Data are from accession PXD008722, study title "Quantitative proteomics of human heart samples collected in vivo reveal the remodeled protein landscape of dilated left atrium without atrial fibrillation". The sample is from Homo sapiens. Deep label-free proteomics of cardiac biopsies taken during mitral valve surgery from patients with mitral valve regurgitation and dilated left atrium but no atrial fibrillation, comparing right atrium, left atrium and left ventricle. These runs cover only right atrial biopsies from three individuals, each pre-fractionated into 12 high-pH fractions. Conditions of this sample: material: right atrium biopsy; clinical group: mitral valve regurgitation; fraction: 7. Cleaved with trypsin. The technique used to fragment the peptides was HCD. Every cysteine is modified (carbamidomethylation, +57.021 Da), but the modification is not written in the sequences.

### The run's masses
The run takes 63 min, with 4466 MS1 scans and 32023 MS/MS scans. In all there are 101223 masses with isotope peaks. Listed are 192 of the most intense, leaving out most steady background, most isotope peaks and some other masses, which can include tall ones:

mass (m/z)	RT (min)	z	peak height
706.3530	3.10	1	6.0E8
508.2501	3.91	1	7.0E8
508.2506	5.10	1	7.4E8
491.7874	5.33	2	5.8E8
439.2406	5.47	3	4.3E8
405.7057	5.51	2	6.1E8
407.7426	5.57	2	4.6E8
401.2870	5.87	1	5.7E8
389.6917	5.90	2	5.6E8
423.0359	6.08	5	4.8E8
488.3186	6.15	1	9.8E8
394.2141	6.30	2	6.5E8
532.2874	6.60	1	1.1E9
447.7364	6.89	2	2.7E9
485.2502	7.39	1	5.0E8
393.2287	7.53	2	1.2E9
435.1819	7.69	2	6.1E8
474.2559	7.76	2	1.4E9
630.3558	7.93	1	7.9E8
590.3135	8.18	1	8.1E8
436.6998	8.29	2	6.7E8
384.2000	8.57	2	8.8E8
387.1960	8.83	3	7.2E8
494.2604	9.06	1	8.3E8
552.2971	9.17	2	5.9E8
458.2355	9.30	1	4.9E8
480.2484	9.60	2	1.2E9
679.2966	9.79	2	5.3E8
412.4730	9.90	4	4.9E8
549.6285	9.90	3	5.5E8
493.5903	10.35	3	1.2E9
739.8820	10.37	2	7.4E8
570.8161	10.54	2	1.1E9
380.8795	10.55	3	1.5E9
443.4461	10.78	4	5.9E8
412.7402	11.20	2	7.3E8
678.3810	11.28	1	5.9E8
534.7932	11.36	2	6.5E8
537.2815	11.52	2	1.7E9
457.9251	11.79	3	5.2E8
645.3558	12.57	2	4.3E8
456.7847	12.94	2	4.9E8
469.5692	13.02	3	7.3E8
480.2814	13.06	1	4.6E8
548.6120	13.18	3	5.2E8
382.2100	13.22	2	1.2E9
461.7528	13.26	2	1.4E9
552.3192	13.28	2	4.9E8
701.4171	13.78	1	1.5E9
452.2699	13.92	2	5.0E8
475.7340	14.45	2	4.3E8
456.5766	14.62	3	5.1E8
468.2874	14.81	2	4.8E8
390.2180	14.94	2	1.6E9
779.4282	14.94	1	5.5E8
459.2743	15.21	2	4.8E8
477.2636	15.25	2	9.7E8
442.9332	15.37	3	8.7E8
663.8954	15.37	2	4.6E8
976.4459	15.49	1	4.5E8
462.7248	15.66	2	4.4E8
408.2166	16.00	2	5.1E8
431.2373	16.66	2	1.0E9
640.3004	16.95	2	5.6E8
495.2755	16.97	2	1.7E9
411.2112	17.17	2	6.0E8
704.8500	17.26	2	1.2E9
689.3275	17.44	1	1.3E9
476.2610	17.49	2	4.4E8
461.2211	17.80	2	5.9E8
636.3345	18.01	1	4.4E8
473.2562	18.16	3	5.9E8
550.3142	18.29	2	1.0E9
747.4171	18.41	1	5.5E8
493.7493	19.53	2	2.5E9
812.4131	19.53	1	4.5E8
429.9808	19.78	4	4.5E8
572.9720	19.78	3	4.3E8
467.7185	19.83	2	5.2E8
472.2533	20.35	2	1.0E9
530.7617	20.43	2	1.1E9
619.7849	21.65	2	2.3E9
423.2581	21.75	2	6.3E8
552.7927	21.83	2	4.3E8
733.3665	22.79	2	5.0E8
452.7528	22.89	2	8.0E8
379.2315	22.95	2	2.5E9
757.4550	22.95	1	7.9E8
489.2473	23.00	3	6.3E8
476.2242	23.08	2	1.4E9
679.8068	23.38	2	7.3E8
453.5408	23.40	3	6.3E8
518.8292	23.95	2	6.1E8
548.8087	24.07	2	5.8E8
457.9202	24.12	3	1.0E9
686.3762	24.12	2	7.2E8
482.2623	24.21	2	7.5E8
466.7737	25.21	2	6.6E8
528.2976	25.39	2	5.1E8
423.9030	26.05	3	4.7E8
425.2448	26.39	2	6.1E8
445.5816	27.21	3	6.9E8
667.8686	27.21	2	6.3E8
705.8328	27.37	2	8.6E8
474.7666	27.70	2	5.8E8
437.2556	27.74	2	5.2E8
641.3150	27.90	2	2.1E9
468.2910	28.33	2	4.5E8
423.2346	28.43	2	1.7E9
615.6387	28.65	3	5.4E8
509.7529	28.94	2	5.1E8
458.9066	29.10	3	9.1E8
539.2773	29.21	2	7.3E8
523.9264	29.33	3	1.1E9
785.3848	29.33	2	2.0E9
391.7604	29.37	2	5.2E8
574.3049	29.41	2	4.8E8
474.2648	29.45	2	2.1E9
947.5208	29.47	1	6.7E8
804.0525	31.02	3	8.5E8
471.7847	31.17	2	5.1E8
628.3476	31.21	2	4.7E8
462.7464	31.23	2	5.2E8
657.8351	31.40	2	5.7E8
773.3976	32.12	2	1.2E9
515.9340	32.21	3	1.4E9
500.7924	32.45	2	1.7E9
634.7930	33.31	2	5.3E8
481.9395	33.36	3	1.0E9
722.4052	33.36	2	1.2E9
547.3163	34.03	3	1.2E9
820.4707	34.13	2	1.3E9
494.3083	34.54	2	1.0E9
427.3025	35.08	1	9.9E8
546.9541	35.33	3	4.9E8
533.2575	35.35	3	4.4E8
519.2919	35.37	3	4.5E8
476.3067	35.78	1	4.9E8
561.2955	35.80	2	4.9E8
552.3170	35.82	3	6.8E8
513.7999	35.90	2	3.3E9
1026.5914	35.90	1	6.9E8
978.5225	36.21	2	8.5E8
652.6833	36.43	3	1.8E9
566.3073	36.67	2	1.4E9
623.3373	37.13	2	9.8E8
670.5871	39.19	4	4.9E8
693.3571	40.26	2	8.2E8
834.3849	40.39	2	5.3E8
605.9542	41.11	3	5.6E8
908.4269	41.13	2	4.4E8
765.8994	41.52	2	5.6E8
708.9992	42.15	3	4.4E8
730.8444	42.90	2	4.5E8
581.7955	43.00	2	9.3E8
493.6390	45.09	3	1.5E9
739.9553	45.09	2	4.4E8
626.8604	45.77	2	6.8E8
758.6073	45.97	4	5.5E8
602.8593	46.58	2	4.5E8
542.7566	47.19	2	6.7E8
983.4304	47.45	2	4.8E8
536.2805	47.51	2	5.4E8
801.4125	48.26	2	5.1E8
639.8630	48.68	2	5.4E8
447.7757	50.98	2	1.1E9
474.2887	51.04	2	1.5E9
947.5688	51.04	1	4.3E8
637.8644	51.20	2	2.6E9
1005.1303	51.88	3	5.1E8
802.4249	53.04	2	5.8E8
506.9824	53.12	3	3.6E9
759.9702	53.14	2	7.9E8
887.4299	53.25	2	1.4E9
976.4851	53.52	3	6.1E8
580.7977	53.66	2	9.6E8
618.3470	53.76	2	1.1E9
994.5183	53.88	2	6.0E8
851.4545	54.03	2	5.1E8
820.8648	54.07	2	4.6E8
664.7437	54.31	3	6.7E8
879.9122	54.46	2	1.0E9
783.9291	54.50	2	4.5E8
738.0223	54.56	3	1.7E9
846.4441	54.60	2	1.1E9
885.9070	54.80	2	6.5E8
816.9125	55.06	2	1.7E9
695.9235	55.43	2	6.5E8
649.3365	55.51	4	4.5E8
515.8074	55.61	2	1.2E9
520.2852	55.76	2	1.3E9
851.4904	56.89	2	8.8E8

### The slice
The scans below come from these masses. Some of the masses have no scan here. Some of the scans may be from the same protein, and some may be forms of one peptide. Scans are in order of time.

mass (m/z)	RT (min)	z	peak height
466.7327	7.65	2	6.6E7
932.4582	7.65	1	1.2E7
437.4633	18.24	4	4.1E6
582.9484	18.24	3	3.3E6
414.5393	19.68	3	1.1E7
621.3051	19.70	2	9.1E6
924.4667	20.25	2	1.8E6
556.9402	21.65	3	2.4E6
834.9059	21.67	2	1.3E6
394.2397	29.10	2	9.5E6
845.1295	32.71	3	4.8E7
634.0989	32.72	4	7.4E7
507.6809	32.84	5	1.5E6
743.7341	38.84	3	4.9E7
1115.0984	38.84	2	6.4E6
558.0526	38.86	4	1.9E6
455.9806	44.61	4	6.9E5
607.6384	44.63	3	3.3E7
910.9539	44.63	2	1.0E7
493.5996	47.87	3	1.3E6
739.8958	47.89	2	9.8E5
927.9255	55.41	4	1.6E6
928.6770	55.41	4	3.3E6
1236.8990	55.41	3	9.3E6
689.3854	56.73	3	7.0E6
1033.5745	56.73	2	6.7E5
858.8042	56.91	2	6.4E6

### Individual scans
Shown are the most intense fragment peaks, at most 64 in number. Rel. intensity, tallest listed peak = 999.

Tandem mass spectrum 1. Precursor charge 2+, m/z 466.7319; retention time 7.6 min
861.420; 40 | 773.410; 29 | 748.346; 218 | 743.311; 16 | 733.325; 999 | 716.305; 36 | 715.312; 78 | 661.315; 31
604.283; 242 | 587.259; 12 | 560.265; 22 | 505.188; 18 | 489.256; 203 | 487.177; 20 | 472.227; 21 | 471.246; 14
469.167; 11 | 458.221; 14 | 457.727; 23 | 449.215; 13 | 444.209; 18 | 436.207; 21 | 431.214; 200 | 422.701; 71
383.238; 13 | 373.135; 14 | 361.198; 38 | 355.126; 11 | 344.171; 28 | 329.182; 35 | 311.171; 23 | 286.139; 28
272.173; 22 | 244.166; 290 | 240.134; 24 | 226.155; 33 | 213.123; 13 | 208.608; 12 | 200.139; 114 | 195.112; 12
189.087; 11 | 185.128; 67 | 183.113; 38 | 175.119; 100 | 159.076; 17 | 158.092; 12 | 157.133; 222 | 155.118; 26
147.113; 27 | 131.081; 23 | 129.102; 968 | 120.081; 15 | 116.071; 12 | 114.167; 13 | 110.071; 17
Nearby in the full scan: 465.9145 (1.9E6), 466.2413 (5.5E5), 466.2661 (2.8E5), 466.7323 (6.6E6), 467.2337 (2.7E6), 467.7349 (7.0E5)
Top hit: AKEDQWR
Match confidence: almost certain
Source protein: Myomesin-1 (MYOM1, P52179)
Fragment annotation: y1-NH3 158.092; y1 175.119; b2-NH3 183.113; b2 200.139; b3-H2O 311.171; b3 329.182; y2-NH3 344.171; int. EDQ-H2O 355.126; y2 361.198; int. EDQ 373.135; y6-NH3^2+ 422.701; y6^2+ 431.214; b4 444.209; precursor-H2O^2+ 457.727; precursor-NH3^2+ 458.221; y3-H2O 471.246; y3-NH3 472.227; y3 489.256; y4-NH3 587.259; y4 604.283; y5-H2O 715.312; y5-NH3 716.305; y5 733.325; y6 861.420

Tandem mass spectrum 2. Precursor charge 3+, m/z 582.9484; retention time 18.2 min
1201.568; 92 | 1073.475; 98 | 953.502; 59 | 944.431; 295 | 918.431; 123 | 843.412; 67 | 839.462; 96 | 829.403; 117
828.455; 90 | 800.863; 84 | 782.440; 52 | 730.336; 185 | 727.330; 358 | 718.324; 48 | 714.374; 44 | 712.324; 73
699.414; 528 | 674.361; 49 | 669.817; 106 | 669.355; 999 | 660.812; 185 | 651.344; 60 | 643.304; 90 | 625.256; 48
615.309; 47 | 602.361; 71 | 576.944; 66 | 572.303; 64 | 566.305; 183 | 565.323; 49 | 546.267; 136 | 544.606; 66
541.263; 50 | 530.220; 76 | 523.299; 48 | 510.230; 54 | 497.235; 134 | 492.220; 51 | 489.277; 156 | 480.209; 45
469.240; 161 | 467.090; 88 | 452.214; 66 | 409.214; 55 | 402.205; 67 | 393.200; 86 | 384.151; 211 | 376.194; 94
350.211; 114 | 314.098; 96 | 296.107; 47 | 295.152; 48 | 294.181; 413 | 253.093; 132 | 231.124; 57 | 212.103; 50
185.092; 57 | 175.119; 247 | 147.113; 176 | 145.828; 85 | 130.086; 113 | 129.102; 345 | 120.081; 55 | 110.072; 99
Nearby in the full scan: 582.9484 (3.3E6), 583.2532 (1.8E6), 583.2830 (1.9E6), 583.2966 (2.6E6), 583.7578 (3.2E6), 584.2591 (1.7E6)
Top hit: DEREISVDEKHDFK
Match confidence: almost certain
Source protein: Myomesin-1 (MYOM1, P52179)
Fragment annotation: imm. H 110.072; imm. F 120.081; y1-H2O 129.102; y1-NH3 130.086; y1 147.113; int. HD 253.093; y2 294.181; b3-NH3 384.151; y6-H2O^2+ 393.200; y6^2+ 402.205; int. DEKH 510.230; b4 530.220; y13^3+ 544.606; y4 546.267; precursor-H2O^3+ 576.944; a5 615.309; b5 643.304; b11-H2O^2+ 660.812; b11^2+ 669.817; y5 674.361; b6-H2O 712.324; b12-H2O^2+ 718.324; b12^2+ 727.330; b6 730.336; b13^2+ 800.863; b7 829.403; y7 918.431; b8 944.431; b9 1073.475; b10 1201.568
Probable co-eluting peptide: DPNGLPPEAQK (2+), giving b5 497.235; y5 572.303; y6 669.355; y7 782.440; y8 839.462; y9 953.502

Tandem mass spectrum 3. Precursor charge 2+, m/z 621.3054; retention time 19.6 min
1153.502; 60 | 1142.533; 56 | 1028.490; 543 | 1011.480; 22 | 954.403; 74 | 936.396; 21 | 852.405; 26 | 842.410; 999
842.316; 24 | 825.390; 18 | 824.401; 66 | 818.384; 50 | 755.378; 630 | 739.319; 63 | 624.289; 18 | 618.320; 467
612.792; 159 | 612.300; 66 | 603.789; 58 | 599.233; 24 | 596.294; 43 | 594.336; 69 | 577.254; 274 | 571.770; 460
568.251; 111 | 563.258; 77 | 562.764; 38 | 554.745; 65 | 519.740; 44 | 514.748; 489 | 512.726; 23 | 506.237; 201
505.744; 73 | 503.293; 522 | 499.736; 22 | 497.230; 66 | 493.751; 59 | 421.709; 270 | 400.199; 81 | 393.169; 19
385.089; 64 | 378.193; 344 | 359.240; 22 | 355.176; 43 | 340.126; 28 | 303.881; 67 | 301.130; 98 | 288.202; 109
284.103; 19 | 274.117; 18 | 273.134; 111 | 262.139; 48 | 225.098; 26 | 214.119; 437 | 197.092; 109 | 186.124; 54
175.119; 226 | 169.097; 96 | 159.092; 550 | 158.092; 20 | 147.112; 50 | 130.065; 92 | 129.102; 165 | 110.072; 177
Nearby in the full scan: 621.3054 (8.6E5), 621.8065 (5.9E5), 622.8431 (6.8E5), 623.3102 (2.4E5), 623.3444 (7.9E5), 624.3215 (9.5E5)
Top hit: VNWSHN[+0.9840]GSAIR
Match confidence: almost certain
Source protein: Myomesin-1 (MYOM1, P52179)
Fragment annotation: imm. H 110.072; y1-NH3 158.092; imm. W 159.092; y1 175.119; a2 186.124; b2-NH3 197.092; b2 214.119; int. SH 225.098; int. NW-CO 273.134; int. WS 274.117; y2 288.202; int. NW 301.130; int. SHN[+0.9840] 340.126; y3 359.240; y7^2+ 378.193; b3 400.199; y8^2+ 421.709; y5 503.293; y9-H2O^2+ 505.744; y9-NH3^2+ 506.237; y9^2+ 514.748; y10-H2O^2+ 562.764; y10-NH3^2+ 563.258; y10^2+ 571.770; a5 596.294; precursor-H2O^2+ 612.300; precursor-NH3^2+ 612.792; y6 618.320; b5 624.289; b6 739.319; y7 755.378; y8-H2O 824.401; y8-NH3 825.390; y8 842.410; b9-H2O 936.396; b9 954.403; y9 1028.490; y10 1142.533

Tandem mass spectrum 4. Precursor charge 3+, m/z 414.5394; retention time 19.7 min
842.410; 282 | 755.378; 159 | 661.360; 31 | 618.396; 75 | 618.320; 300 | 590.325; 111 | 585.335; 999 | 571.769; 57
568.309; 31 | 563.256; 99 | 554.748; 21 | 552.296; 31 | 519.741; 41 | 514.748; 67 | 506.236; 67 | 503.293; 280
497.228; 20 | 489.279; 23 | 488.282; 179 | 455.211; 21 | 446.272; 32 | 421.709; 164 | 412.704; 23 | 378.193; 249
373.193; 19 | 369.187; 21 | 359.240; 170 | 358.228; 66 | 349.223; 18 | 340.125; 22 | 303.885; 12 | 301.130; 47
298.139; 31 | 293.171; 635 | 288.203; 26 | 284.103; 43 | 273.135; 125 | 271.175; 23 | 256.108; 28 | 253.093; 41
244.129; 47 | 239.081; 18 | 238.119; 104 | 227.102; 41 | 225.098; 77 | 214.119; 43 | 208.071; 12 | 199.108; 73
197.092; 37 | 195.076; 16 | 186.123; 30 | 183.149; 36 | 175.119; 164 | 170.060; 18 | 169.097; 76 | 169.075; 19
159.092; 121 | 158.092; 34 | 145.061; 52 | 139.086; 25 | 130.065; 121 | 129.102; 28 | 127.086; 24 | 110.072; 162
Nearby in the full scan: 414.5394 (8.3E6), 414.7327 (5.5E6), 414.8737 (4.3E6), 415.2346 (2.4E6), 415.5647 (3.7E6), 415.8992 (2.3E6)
Same neutral mass as scan 3, in a different charge state and at about the same time. The peaks in common include scan 3's y5, y6, y7, y7^2+, y8, y8^2+, y9^2+ and y10^2+.
Top hit: VNWSHN[+0.9840]GSAIR
Match confidence: almost certain
Source protein: Myomesin-1 (MYOM1, P52179)
Fragment annotation: imm. H 110.072; int. GS 145.061; y1-NH3 158.092; imm. W 159.092; y1 175.119; a2 186.123; b2-NH3 197.092; b2 214.119; int. SH 225.098; int. HN[+0.9840] 253.093; y2-NH3 271.175; int. NW-CO 273.135; y2 288.203; int. NW 301.130; int. SHN[+0.9840] 340.125; y3 359.240; y7-H2O^2+ 369.187; y7^2+ 378.193; y8-H2O^2+ 412.704; y8^2+ 421.709; y4 446.272; y5 503.293; y9-NH3^2+ 506.236; y9^2+ 514.748; y10-NH3^2+ 563.256; y10^2+ 571.769; y6 618.320; y7 755.378; y8 842.410

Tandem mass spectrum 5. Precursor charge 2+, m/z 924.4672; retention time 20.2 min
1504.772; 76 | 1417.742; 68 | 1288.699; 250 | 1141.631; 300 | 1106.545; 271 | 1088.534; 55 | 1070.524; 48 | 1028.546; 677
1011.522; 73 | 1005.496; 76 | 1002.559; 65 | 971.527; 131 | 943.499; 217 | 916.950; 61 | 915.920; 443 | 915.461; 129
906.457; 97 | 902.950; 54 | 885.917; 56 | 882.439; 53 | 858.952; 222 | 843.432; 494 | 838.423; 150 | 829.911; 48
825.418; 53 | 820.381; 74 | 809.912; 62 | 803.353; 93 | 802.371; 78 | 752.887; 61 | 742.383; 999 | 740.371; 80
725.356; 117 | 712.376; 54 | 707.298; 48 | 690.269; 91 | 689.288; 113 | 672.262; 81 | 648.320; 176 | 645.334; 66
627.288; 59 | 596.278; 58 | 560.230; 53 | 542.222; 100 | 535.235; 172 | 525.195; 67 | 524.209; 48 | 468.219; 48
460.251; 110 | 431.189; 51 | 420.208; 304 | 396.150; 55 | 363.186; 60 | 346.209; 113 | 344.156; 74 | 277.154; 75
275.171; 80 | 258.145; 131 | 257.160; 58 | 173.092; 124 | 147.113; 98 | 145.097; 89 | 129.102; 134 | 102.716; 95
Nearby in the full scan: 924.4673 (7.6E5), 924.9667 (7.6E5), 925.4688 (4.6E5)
Top hit: TAGNSEFLGKTPGQNAQK
Match confidence: almost certain
Source protein: Eukaryotic translation initiation factor 4 gamma 2 (EIF4G2, P78344)
Fragment annotation: y1-H2O 129.102; a2 145.097; y1 147.113; b2 173.092; y2-H2O 257.160; y2-NH3 258.145; y2 275.171; b4 344.156; y3 346.209; b5 431.189; y4 460.251; int. PGQNA 468.219; b6-H2O 542.222; b6 560.230; int. PGQNAQ 596.278; y6 645.334; b7-H2O 689.288; b7-NH3 690.269; b7 707.298; y7-NH3 725.356; y7 742.383; y14^2+ 752.887; b8-H2O 802.371; b8-NH3 803.353; y15^2+ 809.912; b8 820.381; y8-H2O 825.418; y16-NH3^2+ 829.911; y16^2+ 838.423; y8 843.432; precursor-H2O^2+ 915.461; y9 971.527; b10 1005.496; y10-NH3 1011.522; y10 1028.546; b11-H2O 1088.534; b11 1106.545; y11 1141.631; y12 1288.699; y13 1417.742; y14 1504.772

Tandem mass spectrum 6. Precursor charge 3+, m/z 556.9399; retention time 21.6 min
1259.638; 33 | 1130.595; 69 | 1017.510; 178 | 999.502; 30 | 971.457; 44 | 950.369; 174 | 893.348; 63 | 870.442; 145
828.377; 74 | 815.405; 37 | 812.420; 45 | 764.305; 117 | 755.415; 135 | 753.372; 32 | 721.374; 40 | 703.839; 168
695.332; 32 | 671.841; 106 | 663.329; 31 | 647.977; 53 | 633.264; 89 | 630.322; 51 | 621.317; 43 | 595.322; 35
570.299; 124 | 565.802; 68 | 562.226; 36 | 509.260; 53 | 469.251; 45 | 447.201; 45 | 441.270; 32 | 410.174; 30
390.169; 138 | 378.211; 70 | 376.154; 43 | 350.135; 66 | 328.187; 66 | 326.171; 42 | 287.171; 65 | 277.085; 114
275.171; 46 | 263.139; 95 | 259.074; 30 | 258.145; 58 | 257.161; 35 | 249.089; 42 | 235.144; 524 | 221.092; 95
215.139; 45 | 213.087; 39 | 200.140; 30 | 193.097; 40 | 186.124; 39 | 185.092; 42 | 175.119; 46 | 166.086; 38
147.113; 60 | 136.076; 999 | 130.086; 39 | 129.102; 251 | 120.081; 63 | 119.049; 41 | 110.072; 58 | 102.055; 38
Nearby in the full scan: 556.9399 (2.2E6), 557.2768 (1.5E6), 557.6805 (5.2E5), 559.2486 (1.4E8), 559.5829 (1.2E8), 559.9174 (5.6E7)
Top hit: YVM[+15.9949]ELFDGKTGHQK
Match confidence: almost certain
Source protein: Myomesin-1 (MYOM1, P52179)
Fragment annotation: imm. E 102.055; imm. H 110.072; imm. F 120.081; y1-H2O 129.102; y1-NH3 130.086; imm. Y 136.076; y1 147.113; int. GK 186.124; a2 235.144; int. M[+15.9949]E-CO 249.089; y2-H2O 257.161; y2-NH3 258.145; int. M[+15.9949]E-H2O 259.074; b2 263.139; y2 275.171; int. M[+15.9949]E 277.085; int. GKT 287.171; int. VM[+15.9949]E 376.154; y7^2+ 378.211; int. M[+15.9949]EL 390.169; b3 410.174; y4 469.251; y9^2+ 509.260; y10^2+ 565.802; y5 570.299; y11-H2O^2+ 621.317; y11^2+ 630.322; y12-CH4SO^2+ 671.841; y12-NH3^2+ 695.332; y12^2+ 703.839; y13-CH4SO^2+ 721.374; y13^2+ 753.372; y7 755.415; y8 870.442; y9-H2O 999.502; y9 1017.510; y10 1130.595; y11 1259.638

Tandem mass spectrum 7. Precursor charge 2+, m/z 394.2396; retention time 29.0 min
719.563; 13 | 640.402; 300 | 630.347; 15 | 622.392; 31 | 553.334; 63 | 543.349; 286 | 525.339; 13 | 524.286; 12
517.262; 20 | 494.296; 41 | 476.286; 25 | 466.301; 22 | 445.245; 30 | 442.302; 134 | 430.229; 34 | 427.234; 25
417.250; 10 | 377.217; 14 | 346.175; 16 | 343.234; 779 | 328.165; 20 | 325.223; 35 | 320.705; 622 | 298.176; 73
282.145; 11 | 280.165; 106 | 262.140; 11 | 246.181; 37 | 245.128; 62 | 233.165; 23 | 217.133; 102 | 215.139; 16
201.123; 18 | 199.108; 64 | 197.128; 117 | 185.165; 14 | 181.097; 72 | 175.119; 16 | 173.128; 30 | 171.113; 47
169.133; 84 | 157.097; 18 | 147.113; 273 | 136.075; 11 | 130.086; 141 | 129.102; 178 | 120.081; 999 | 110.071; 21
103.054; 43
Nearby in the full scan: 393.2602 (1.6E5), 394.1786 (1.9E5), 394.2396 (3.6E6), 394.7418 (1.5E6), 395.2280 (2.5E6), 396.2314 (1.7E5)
Top hit: FPTVPVK
Match confidence: almost certain
Source protein: Myomesin-1 (MYOM1, P52179)
Fragment annotation: imm. F 120.081; y1-H2O 129.102; y1-NH3 130.086; y1 147.113; int. VP-CO 169.133; int. PT-CO 171.113; int. TV-CO 173.128; int. PT-H2O 181.097; int. VP 197.128; int. PT 199.108; int. TV 201.123; a2 217.133; b2 245.128; y2 246.181; int. PTV-H2O 280.165; int. PTV 298.176; y6^2+ 320.705; y3-H2O 325.223; b3-H2O 328.165; y3 343.234; b3 346.175; a4 417.250; b4-H2O 427.234; y4 442.302; b4 445.245; int. PTVPV 494.296; b5-H2O 524.286; y5-H2O 525.339; y5 543.349; y6-H2O 622.392; y6 640.402

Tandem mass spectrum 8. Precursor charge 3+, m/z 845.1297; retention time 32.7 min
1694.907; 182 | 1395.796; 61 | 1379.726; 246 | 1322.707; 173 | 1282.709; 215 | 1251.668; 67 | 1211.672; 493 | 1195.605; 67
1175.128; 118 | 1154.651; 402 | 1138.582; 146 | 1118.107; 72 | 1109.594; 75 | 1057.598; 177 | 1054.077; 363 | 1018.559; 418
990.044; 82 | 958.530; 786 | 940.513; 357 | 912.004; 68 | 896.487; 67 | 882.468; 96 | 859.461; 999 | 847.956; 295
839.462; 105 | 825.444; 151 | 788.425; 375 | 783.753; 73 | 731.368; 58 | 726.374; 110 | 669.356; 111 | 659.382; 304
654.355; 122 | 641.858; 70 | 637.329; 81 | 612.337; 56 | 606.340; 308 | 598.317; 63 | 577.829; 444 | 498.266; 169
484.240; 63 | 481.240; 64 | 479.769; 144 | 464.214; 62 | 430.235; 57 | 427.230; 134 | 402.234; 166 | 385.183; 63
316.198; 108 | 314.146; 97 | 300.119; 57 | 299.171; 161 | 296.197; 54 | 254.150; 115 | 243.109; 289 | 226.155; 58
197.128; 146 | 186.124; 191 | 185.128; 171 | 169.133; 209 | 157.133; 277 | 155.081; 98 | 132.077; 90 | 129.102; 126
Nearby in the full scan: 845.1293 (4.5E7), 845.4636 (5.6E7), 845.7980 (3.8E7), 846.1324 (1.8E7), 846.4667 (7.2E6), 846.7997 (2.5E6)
Top hit: AINQAGVGKPSDLAGPVVAETRPGTK
Match confidence: almost certain
Source protein: Myomesin-1 (MYOM1, P52179)
Fragment annotation: y1-H2O 129.102; int. GP 155.081; a2 157.133; int. PV-CO 169.133; b2 185.128; int. GK 186.124; int. PV 197.128; int. KP 226.155; int. NQ 243.109; int. GPV 254.150; int. PVV 296.197; b3 299.171; int. PSD 300.119; int. NQA 314.146; y4 402.234; b4 427.230; y8^2+ 430.235; y9^2+ 479.769; b5-NH3 481.240; int. PSDLA 484.240; b5 498.266; y11^2+ 577.829; y12^2+ 606.340; b7-NH3 637.329; y13^2+ 641.858; b7 654.355; y6 659.382; y24^3+ 783.753; y7 788.425; y17^2+ 847.956; y8 859.461; y18^2+ 912.004; y19^2+ 940.513; y9 958.530; y20^2+ 990.044; y21^2+ 1018.559; y22^2+ 1054.077; y10 1057.598; y23-NH3^2+ 1109.594; y23^2+ 1118.107; b12 1138.582; y11 1154.651; y24^2+ 1175.128; y12 1211.672; b13 1251.668; y13 1282.709; b14 1322.707; b15 1379.726; y14 1395.796; y17 1694.907

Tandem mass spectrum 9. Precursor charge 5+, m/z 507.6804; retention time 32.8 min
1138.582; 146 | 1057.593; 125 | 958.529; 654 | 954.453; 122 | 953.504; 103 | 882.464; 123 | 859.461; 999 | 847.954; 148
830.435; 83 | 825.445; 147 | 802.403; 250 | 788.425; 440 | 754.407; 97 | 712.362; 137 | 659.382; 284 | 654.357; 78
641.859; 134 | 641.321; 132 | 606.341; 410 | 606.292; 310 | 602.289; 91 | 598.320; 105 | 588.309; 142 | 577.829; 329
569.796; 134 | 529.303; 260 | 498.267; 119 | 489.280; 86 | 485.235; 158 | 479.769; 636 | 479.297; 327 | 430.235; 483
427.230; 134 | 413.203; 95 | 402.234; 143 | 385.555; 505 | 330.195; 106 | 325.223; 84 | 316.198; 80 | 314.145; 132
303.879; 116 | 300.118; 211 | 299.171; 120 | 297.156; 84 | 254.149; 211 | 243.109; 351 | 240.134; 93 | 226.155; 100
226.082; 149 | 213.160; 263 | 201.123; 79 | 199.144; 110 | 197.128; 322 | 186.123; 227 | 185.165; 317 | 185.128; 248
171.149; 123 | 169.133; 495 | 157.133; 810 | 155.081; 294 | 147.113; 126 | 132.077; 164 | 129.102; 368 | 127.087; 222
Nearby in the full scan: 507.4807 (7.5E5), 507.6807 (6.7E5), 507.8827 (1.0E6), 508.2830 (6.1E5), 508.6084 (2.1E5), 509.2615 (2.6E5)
Top hit: AINQAGVGKPSDLAGPVVAETRPGTK isolated at M+1
Match confidence: almost certain
Source protein: Myomesin-1 (MYOM1, P52179)
Fragment annotation: int. GP-CO 127.087; y1-H2O 129.102; y1 147.113; int. GP 155.081; a2 157.133; int. PV-CO 169.133; int. VV-CO 171.149; b2 185.128; int. GK 186.123; int. PV 197.128; int. VV 199.144; int. KP 226.155; int. NQ 243.109; int. GPV 254.149; b3 299.171; int. PSD 300.118; int. NQA 314.145; y6^2+ 330.195; y11^3+ 385.555; y4 402.234; int. PSDL 413.203; b4 427.230; y8^2+ 430.235; y9^2+ 479.769; b5 498.267; y10^2+ 529.303; b12^2+ 569.796; y11^2+ 577.829; y12^2+ 606.341; y13^2+ 641.859; b7 654.357; y6 659.382; y7 788.425; y17^2+ 847.954; y8 859.461; y9 958.529; y10 1057.593; b12 1138.582

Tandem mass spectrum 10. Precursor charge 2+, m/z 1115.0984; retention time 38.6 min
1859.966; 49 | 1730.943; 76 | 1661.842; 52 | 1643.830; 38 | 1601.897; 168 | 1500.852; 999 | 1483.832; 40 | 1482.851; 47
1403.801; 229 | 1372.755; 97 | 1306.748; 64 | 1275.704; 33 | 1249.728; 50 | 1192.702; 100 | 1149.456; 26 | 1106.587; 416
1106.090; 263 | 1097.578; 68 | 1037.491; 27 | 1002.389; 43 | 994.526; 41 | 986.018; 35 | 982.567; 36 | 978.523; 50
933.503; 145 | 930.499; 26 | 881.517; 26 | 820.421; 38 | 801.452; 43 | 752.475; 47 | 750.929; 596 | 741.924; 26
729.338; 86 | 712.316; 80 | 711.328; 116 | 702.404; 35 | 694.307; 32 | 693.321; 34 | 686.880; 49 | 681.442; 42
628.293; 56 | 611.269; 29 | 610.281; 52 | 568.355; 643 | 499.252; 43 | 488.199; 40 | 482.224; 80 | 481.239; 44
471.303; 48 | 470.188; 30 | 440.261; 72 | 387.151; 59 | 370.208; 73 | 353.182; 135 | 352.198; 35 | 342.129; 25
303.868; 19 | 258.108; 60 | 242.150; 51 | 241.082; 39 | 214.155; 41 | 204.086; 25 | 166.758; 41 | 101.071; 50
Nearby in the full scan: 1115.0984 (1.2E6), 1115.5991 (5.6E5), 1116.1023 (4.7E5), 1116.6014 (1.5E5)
Top hit: QLQEETPPGGPLTEALPPARK
Match confidence: almost certain
Source protein: NADH dehydrogenase [ubiquinone] 1 beta subcomplex subunit 9 (NDUFB9, Q9Y6M9)
Fragment annotation: a1 101.071; a2 214.155; b2 242.150; int. QE 258.108; b3-H2O 352.198; b3-NH3 353.182; b3 370.208; int. QEE 387.151; y4 471.303; b4-H2O 481.239; b4-NH3 482.224; int. QEET 488.199; b4 499.252; y5 568.355; b5-H2O 610.281; b5-NH3 611.269; b5 628.293; y6 681.442; y14^2+ 702.404; b6-H2O 711.328; b6-NH3 712.316; b6 729.338; y15-H2O^2+ 741.924; y15^2+ 750.929; y7 752.475; y16^2+ 801.452; y8 881.517; y18^2+ 930.499; y9 982.567; y19-NH3^2+ 986.018; y19^2+ 994.526; b10 1037.491; precursor-H2O^2+ 1106.090; precursor-NH3^2+ 1106.587; y11 1192.702; y12 1249.728; y13 1306.748; y14 1403.801; y15-H2O 1482.851; y15-NH3 1483.832; y15 1500.852; y16 1601.897; b16-H2O 1643.830; b16 1661.842; y17 1730.943

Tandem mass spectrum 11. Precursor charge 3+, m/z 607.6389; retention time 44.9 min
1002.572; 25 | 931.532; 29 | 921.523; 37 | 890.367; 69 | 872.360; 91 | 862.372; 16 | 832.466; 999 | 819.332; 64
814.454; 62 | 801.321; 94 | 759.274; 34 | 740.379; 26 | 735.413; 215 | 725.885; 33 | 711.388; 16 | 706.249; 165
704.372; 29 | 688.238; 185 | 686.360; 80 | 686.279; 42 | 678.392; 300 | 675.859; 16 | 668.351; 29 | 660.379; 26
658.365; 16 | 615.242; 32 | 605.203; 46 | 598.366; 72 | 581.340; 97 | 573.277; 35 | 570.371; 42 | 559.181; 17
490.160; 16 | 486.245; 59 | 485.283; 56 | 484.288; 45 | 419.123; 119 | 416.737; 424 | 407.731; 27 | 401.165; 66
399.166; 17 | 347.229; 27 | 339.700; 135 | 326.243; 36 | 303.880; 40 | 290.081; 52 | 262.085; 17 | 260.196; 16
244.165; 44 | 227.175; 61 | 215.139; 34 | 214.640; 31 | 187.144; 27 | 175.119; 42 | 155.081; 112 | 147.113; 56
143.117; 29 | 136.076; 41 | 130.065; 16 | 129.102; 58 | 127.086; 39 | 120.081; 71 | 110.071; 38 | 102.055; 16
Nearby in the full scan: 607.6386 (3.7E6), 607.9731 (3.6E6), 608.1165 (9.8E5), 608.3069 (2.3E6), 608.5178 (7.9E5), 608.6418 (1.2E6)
Top hit: CEEWTIAVPGPPHSLK
Match confidence: almost certain
Source protein: Myomesin-1 (MYOM1, P52179)
Fragment annotation: imm. E 102.055; imm. H 110.071; int. PG-CO 127.086; y1-H2O 129.102; y1 147.113; int. PG 155.081; int. TI-CO 187.144; int. TI 215.139; y2 260.196; a2 262.085; b2 290.081; y6^2+ 339.700; y3 347.229; y8-H2O^2+ 407.731; y8^2+ 416.737; b3 419.123; y4 484.288; int. PGPPH 486.245; int. PGPPHS 573.277; y5 581.340; b4 605.203; y6-H2O 660.379; y6 678.392; b5-H2O 688.238; b5 706.249; y7 735.413; b6-H2O 801.321; y8-H2O 814.454; b6 819.332; y8 832.466; a7 862.372; b7-H2O 872.360; b7 890.367; y9 931.532; y10 1002.572

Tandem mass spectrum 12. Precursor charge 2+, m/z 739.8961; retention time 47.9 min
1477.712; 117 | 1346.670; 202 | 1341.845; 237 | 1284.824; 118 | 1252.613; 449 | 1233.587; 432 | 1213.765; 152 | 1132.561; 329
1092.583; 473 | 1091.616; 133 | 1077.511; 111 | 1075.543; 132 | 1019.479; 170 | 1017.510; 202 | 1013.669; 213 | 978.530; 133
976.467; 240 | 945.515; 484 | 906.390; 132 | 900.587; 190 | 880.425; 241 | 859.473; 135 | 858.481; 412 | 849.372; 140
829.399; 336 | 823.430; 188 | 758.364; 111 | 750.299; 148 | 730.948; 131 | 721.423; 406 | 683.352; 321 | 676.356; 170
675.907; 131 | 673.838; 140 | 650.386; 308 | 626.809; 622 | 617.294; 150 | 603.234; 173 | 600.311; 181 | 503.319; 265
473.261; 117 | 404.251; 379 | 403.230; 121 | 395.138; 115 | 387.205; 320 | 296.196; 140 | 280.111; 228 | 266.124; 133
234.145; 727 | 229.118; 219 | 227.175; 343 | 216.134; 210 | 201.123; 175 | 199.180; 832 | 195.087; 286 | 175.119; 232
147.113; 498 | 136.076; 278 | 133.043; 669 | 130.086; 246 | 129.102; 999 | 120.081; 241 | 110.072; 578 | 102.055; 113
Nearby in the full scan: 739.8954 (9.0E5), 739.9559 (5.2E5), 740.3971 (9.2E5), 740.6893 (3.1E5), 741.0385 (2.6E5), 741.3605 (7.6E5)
Top hit: LLCFSHAFVGLSK
Match confidence: almost certain
Source protein: Protein O-linked-mannose beta-1,4-N-acetylglucosaminyltransferase 2 (POMGNT2, Q8NAT1)
Fragment annotation: imm. H 110.072; imm. F 120.081; y1-H2O 129.102; y1-NH3 130.086; imm. C(cam) 133.043; y1 147.113; a2 199.180; int. LS 201.123; y2-H2O 216.134; b2 227.175; y2 234.145; b3 387.205; int. CFS 395.138; y4 404.251; y9^2+ 473.261; y5 503.319; y11^2+ 626.809; y6 650.386; y12^2+ 683.352; y7 721.423; b6 758.364; b7 829.399; y8 858.481; y9 945.515; b8 976.467; b9 1075.543; y10 1092.583; b10 1132.561; y11 1252.613
Probable co-eluting peptide: HGATVLTALGGILKK (2+), giving b2 195.087; b3 266.124; y9 900.587; b11 978.530; y10 1013.669; b12 1091.616; y13 1284.824; y14 1341.845

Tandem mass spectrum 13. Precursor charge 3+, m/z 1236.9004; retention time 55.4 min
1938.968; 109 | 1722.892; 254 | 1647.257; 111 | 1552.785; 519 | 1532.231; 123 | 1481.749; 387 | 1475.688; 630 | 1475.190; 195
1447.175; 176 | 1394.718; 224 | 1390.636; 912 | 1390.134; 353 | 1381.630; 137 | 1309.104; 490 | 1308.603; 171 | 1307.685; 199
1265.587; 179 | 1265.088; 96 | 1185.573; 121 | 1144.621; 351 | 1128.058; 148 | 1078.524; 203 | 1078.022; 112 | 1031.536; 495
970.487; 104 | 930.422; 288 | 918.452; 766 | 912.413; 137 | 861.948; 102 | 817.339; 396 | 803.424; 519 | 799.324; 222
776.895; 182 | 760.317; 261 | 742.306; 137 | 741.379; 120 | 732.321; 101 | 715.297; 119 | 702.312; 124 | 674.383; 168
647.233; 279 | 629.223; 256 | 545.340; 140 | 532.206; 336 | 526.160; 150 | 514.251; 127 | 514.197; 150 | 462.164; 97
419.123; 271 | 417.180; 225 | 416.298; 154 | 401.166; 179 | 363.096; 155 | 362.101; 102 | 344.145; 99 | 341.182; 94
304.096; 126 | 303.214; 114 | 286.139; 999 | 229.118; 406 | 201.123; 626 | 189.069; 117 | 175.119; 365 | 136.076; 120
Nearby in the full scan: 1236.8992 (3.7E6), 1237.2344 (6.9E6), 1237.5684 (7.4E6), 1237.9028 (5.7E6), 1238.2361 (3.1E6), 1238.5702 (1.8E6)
Top hit: DLGMDDLGIYSCDVTDTDGIASSYLIDEEELKR
Match confidence: almost certain
Source protein: Myomesin-1 (MYOM1, P52179)
Fragment annotation: imm. Y 136.076; y1 175.119; int. GM 189.069; a2 201.123; b2 229.118; b3 286.139; y2 303.214; int. GMD 304.096; int. DDL 344.145; int. MDD 362.101; int. SCD 363.096; int. DDLG 401.166; y3 416.298; b4 417.180; int. GMDD 419.123; int. SCDV 462.164; b5-H2O 514.197; int. YSCD 526.160; b5 532.206; y4 545.340; b6-H2O 629.223; b6 647.233; y5 674.383; a7 732.321; y12^2+ 741.379; b7-H2O 742.306; b7 760.317; y13^2+ 776.895; b8-H2O 799.324; y6 803.424; b8 817.339; y15^2+ 861.948; b9-H2O 912.413; y7 918.452; b9 930.422; y8 1031.536; y19^2+ 1078.022; y19^2+ isotope 1078.524; y9 1144.621; y22^2+ 1265.088; y22^2+ isotope 1265.587; y10 1307.685; y23^2+ 1308.603; y23^2+ isotope 1309.104; y24-NH3^2+ 1381.630; y24^2+ 1390.134; y24^2+ isotope 1390.636; y11 1394.718; y26^2+ 1475.190; y26^2+ isotope 1475.688; y12 1481.749; y13 1552.785; y15 1722.892; y17 1938.968

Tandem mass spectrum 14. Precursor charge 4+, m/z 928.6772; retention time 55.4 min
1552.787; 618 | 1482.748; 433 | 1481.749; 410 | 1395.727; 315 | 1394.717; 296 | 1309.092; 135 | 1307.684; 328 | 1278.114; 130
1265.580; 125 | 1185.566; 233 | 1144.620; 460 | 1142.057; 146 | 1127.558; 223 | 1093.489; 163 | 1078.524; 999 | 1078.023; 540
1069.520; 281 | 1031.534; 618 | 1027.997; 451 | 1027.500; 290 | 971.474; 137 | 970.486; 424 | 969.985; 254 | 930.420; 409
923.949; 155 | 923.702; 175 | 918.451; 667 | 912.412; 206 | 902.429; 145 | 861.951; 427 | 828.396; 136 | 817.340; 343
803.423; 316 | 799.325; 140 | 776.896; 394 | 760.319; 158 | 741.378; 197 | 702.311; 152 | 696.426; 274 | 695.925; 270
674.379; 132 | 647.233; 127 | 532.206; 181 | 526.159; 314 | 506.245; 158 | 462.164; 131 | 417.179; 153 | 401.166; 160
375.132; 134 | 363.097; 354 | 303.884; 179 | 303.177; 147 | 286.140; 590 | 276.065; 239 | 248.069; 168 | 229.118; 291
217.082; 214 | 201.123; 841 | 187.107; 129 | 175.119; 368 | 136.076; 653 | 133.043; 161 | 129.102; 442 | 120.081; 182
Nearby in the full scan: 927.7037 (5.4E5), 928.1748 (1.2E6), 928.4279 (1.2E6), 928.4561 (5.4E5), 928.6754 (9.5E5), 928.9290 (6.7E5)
Top hit: DLGMDDLGIYSCDVTDTDGIASSYLIDEEELKR isolated at M+3
Match confidence: almost certain
Source protein: Myomesin-1 (MYOM1, P52179)
Fragment annotation: imm. C(cam) 133.043; imm. Y 136.076; y1 175.119; a2 201.123; int. TD 217.082; b2 229.118; int. SC 248.069; int. CD 276.065; b3 286.140; int. SCD 363.097; int. CDV 375.132; int. DDLG 401.166; b4 417.179; int. SCDV 462.164; int. YSCD 526.159; b5 532.206; b6 647.233; y5 674.379; y12^2+ 741.378; b7 760.319; y13^2+ 776.896; b8-H2O 799.325; y6 803.423; b8 817.340; y15^2+ 861.951; a9 902.429; b9-H2O 912.412; y7 918.451; b9 930.420; y17^2+ 969.985; y17^2+ isotope 970.486; y18^2+ 1027.500; y18^2+ isotope 1027.997; y8 1031.534; y19-NH3^2+ 1069.520; y19^2+ 1078.023; y19^2+ isotope 1078.524; b10 1093.489; y20^2+ 1127.558; y9 1144.620; y10 1307.684; y11 1394.717; y11 isotope 1395.727; y12 1481.749; y12 isotope 1482.748; y13 1552.787

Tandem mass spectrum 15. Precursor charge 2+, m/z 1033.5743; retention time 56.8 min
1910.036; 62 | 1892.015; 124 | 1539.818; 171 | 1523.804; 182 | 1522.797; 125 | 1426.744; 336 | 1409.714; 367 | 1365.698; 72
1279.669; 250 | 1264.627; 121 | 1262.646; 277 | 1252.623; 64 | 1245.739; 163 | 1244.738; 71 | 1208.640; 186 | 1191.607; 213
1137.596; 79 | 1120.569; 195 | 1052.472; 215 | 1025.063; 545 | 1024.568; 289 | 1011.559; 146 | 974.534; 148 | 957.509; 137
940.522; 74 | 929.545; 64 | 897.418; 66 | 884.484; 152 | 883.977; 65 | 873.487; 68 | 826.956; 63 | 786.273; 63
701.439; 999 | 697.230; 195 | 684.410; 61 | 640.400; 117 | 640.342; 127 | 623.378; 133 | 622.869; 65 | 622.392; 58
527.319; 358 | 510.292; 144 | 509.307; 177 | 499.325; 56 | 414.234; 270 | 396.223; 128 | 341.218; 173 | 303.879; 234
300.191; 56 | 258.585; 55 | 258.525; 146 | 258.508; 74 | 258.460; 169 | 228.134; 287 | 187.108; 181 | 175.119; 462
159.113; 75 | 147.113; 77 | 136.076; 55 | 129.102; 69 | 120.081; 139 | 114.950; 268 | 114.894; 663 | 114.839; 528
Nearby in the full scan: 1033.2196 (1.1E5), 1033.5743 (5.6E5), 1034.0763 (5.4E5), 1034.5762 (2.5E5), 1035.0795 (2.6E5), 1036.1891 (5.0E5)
Top hit: SVINLLFAAYTGDVSALRR
Match confidence: almost certain
Source protein: Glutaminase kidney isoform, mitochondrial (GLS, O94925)
Fragment annotation: imm. F 120.081; imm. Y 136.076; a2 159.113; y1 175.119; b2 187.108; int. IN 228.134; b3 300.191; int. INL 341.218; b4-H2O 396.223; b4 414.234; a5 499.325; b5-H2O 509.307; b5-NH3 510.292; b5 527.319; b6-H2O 622.392; b6-NH3 623.378; y12^2+ 640.342; b6 640.400; y6-NH3 684.410; y6 701.439; y15^2+ 826.956; y8 873.487; y16^2+ 883.977; b9 929.545; y17^2+ 940.522; y9-NH3 957.509; y9 974.534; precursor-H2O^2+ 1024.568; precursor-NH3^2+ 1025.063; y10-NH3 1120.569; y10 1137.596; y11-NH3 1191.607; y11 1208.640; y12-NH3 1262.646; y12 1279.669; b13 1365.698; y13-NH3 1409.714; y13 1426.744; y14-NH3 1522.797; y14-NH3 isotope 1523.804; y14 1539.818; b18 1892.015

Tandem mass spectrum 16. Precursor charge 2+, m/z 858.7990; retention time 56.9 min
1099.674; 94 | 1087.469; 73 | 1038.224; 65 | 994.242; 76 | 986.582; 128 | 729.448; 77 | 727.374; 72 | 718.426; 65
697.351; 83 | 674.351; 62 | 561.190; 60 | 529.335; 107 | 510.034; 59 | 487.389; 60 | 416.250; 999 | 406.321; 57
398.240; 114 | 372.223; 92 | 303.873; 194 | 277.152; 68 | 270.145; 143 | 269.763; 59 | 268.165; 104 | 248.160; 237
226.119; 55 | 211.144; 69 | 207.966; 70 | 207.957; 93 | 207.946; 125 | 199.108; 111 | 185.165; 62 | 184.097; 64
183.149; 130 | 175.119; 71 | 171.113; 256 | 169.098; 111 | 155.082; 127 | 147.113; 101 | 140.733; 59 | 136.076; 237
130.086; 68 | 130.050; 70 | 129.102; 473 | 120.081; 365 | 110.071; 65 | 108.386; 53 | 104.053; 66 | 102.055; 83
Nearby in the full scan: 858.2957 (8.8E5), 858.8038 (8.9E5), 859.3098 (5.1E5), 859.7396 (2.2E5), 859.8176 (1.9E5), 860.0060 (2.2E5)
Top hit: no confident match

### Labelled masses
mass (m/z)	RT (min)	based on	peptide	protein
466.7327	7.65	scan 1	AKEDQWR	MYOM1
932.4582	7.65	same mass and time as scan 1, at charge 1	AKEDQWR	MYOM1
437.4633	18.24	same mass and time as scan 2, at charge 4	DEREISVDEKHDFK	MYOM1
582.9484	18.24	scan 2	DEREISVDEKHDFK	MYOM1
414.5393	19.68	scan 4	VNWSHN[+0.9840]GSAIR	MYOM1
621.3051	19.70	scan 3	VNWSHN[+0.9840]GSAIR	MYOM1
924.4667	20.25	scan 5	TAGNSEFLGKTPGQNAQK	EIF4G2
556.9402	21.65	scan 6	YVM[+15.9949]ELFDGKTGHQK	MYOM1
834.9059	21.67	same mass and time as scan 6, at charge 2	YVM[+15.9949]ELFDGKTGHQK	MYOM1
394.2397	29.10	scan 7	FPTVPVK	MYOM1
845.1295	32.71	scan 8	AINQAGVGKPSDLAGPVVAETRPGTK	MYOM1
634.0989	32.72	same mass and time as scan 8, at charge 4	AINQAGVGKPSDLAGPVVAETRPGTK	MYOM1
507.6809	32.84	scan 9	AINQAGVGKPSDLAGPVVAETRPGTK isolated at M+1	MYOM1
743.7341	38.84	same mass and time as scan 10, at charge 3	QLQEETPPGGPLTEALPPARK	NDUFB9
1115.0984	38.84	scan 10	QLQEETPPGGPLTEALPPARK	NDUFB9
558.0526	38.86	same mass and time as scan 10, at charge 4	QLQEETPPGGPLTEALPPARK	NDUFB9
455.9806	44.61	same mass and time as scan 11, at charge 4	CEEWTIAVPGPPHSLK	MYOM1
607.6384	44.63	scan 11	CEEWTIAVPGPPHSLK	MYOM1
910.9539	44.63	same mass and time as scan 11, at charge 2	CEEWTIAVPGPPHSLK	MYOM1
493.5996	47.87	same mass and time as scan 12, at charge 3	LLCFSHAFVGLSK	POMGNT2
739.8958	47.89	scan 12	LLCFSHAFVGLSK	POMGNT2
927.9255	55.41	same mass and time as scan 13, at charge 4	DLGMDDLGIYSCDVTDTDGIASSYLIDEEELKR	MYOM1
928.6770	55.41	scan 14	DLGMDDLGIYSCDVTDTDGIASSYLIDEEELKR isolated at M+3	MYOM1
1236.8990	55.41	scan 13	DLGMDDLGIYSCDVTDTDGIASSYLIDEEELKR	MYOM1
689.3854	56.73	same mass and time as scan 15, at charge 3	SVINLLFAAYTGDVSALRR	GLS
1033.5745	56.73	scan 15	SVINLLFAAYTGDVSALRR	GLS
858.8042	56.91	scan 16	not assigned	-

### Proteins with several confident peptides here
- Scans 1, 2, 3, 4, 6, 7, 8, 9, 11, 13 and 14: 8 peptides of Myomesin-1 (MYOM1, P52179). These scans cover residues 1031-1046, 1082-1088, 1117-1142, 1199-1231, 1241-1247, 1394-1407, 1490-1500 and 1529-1542 of its 1685 residues.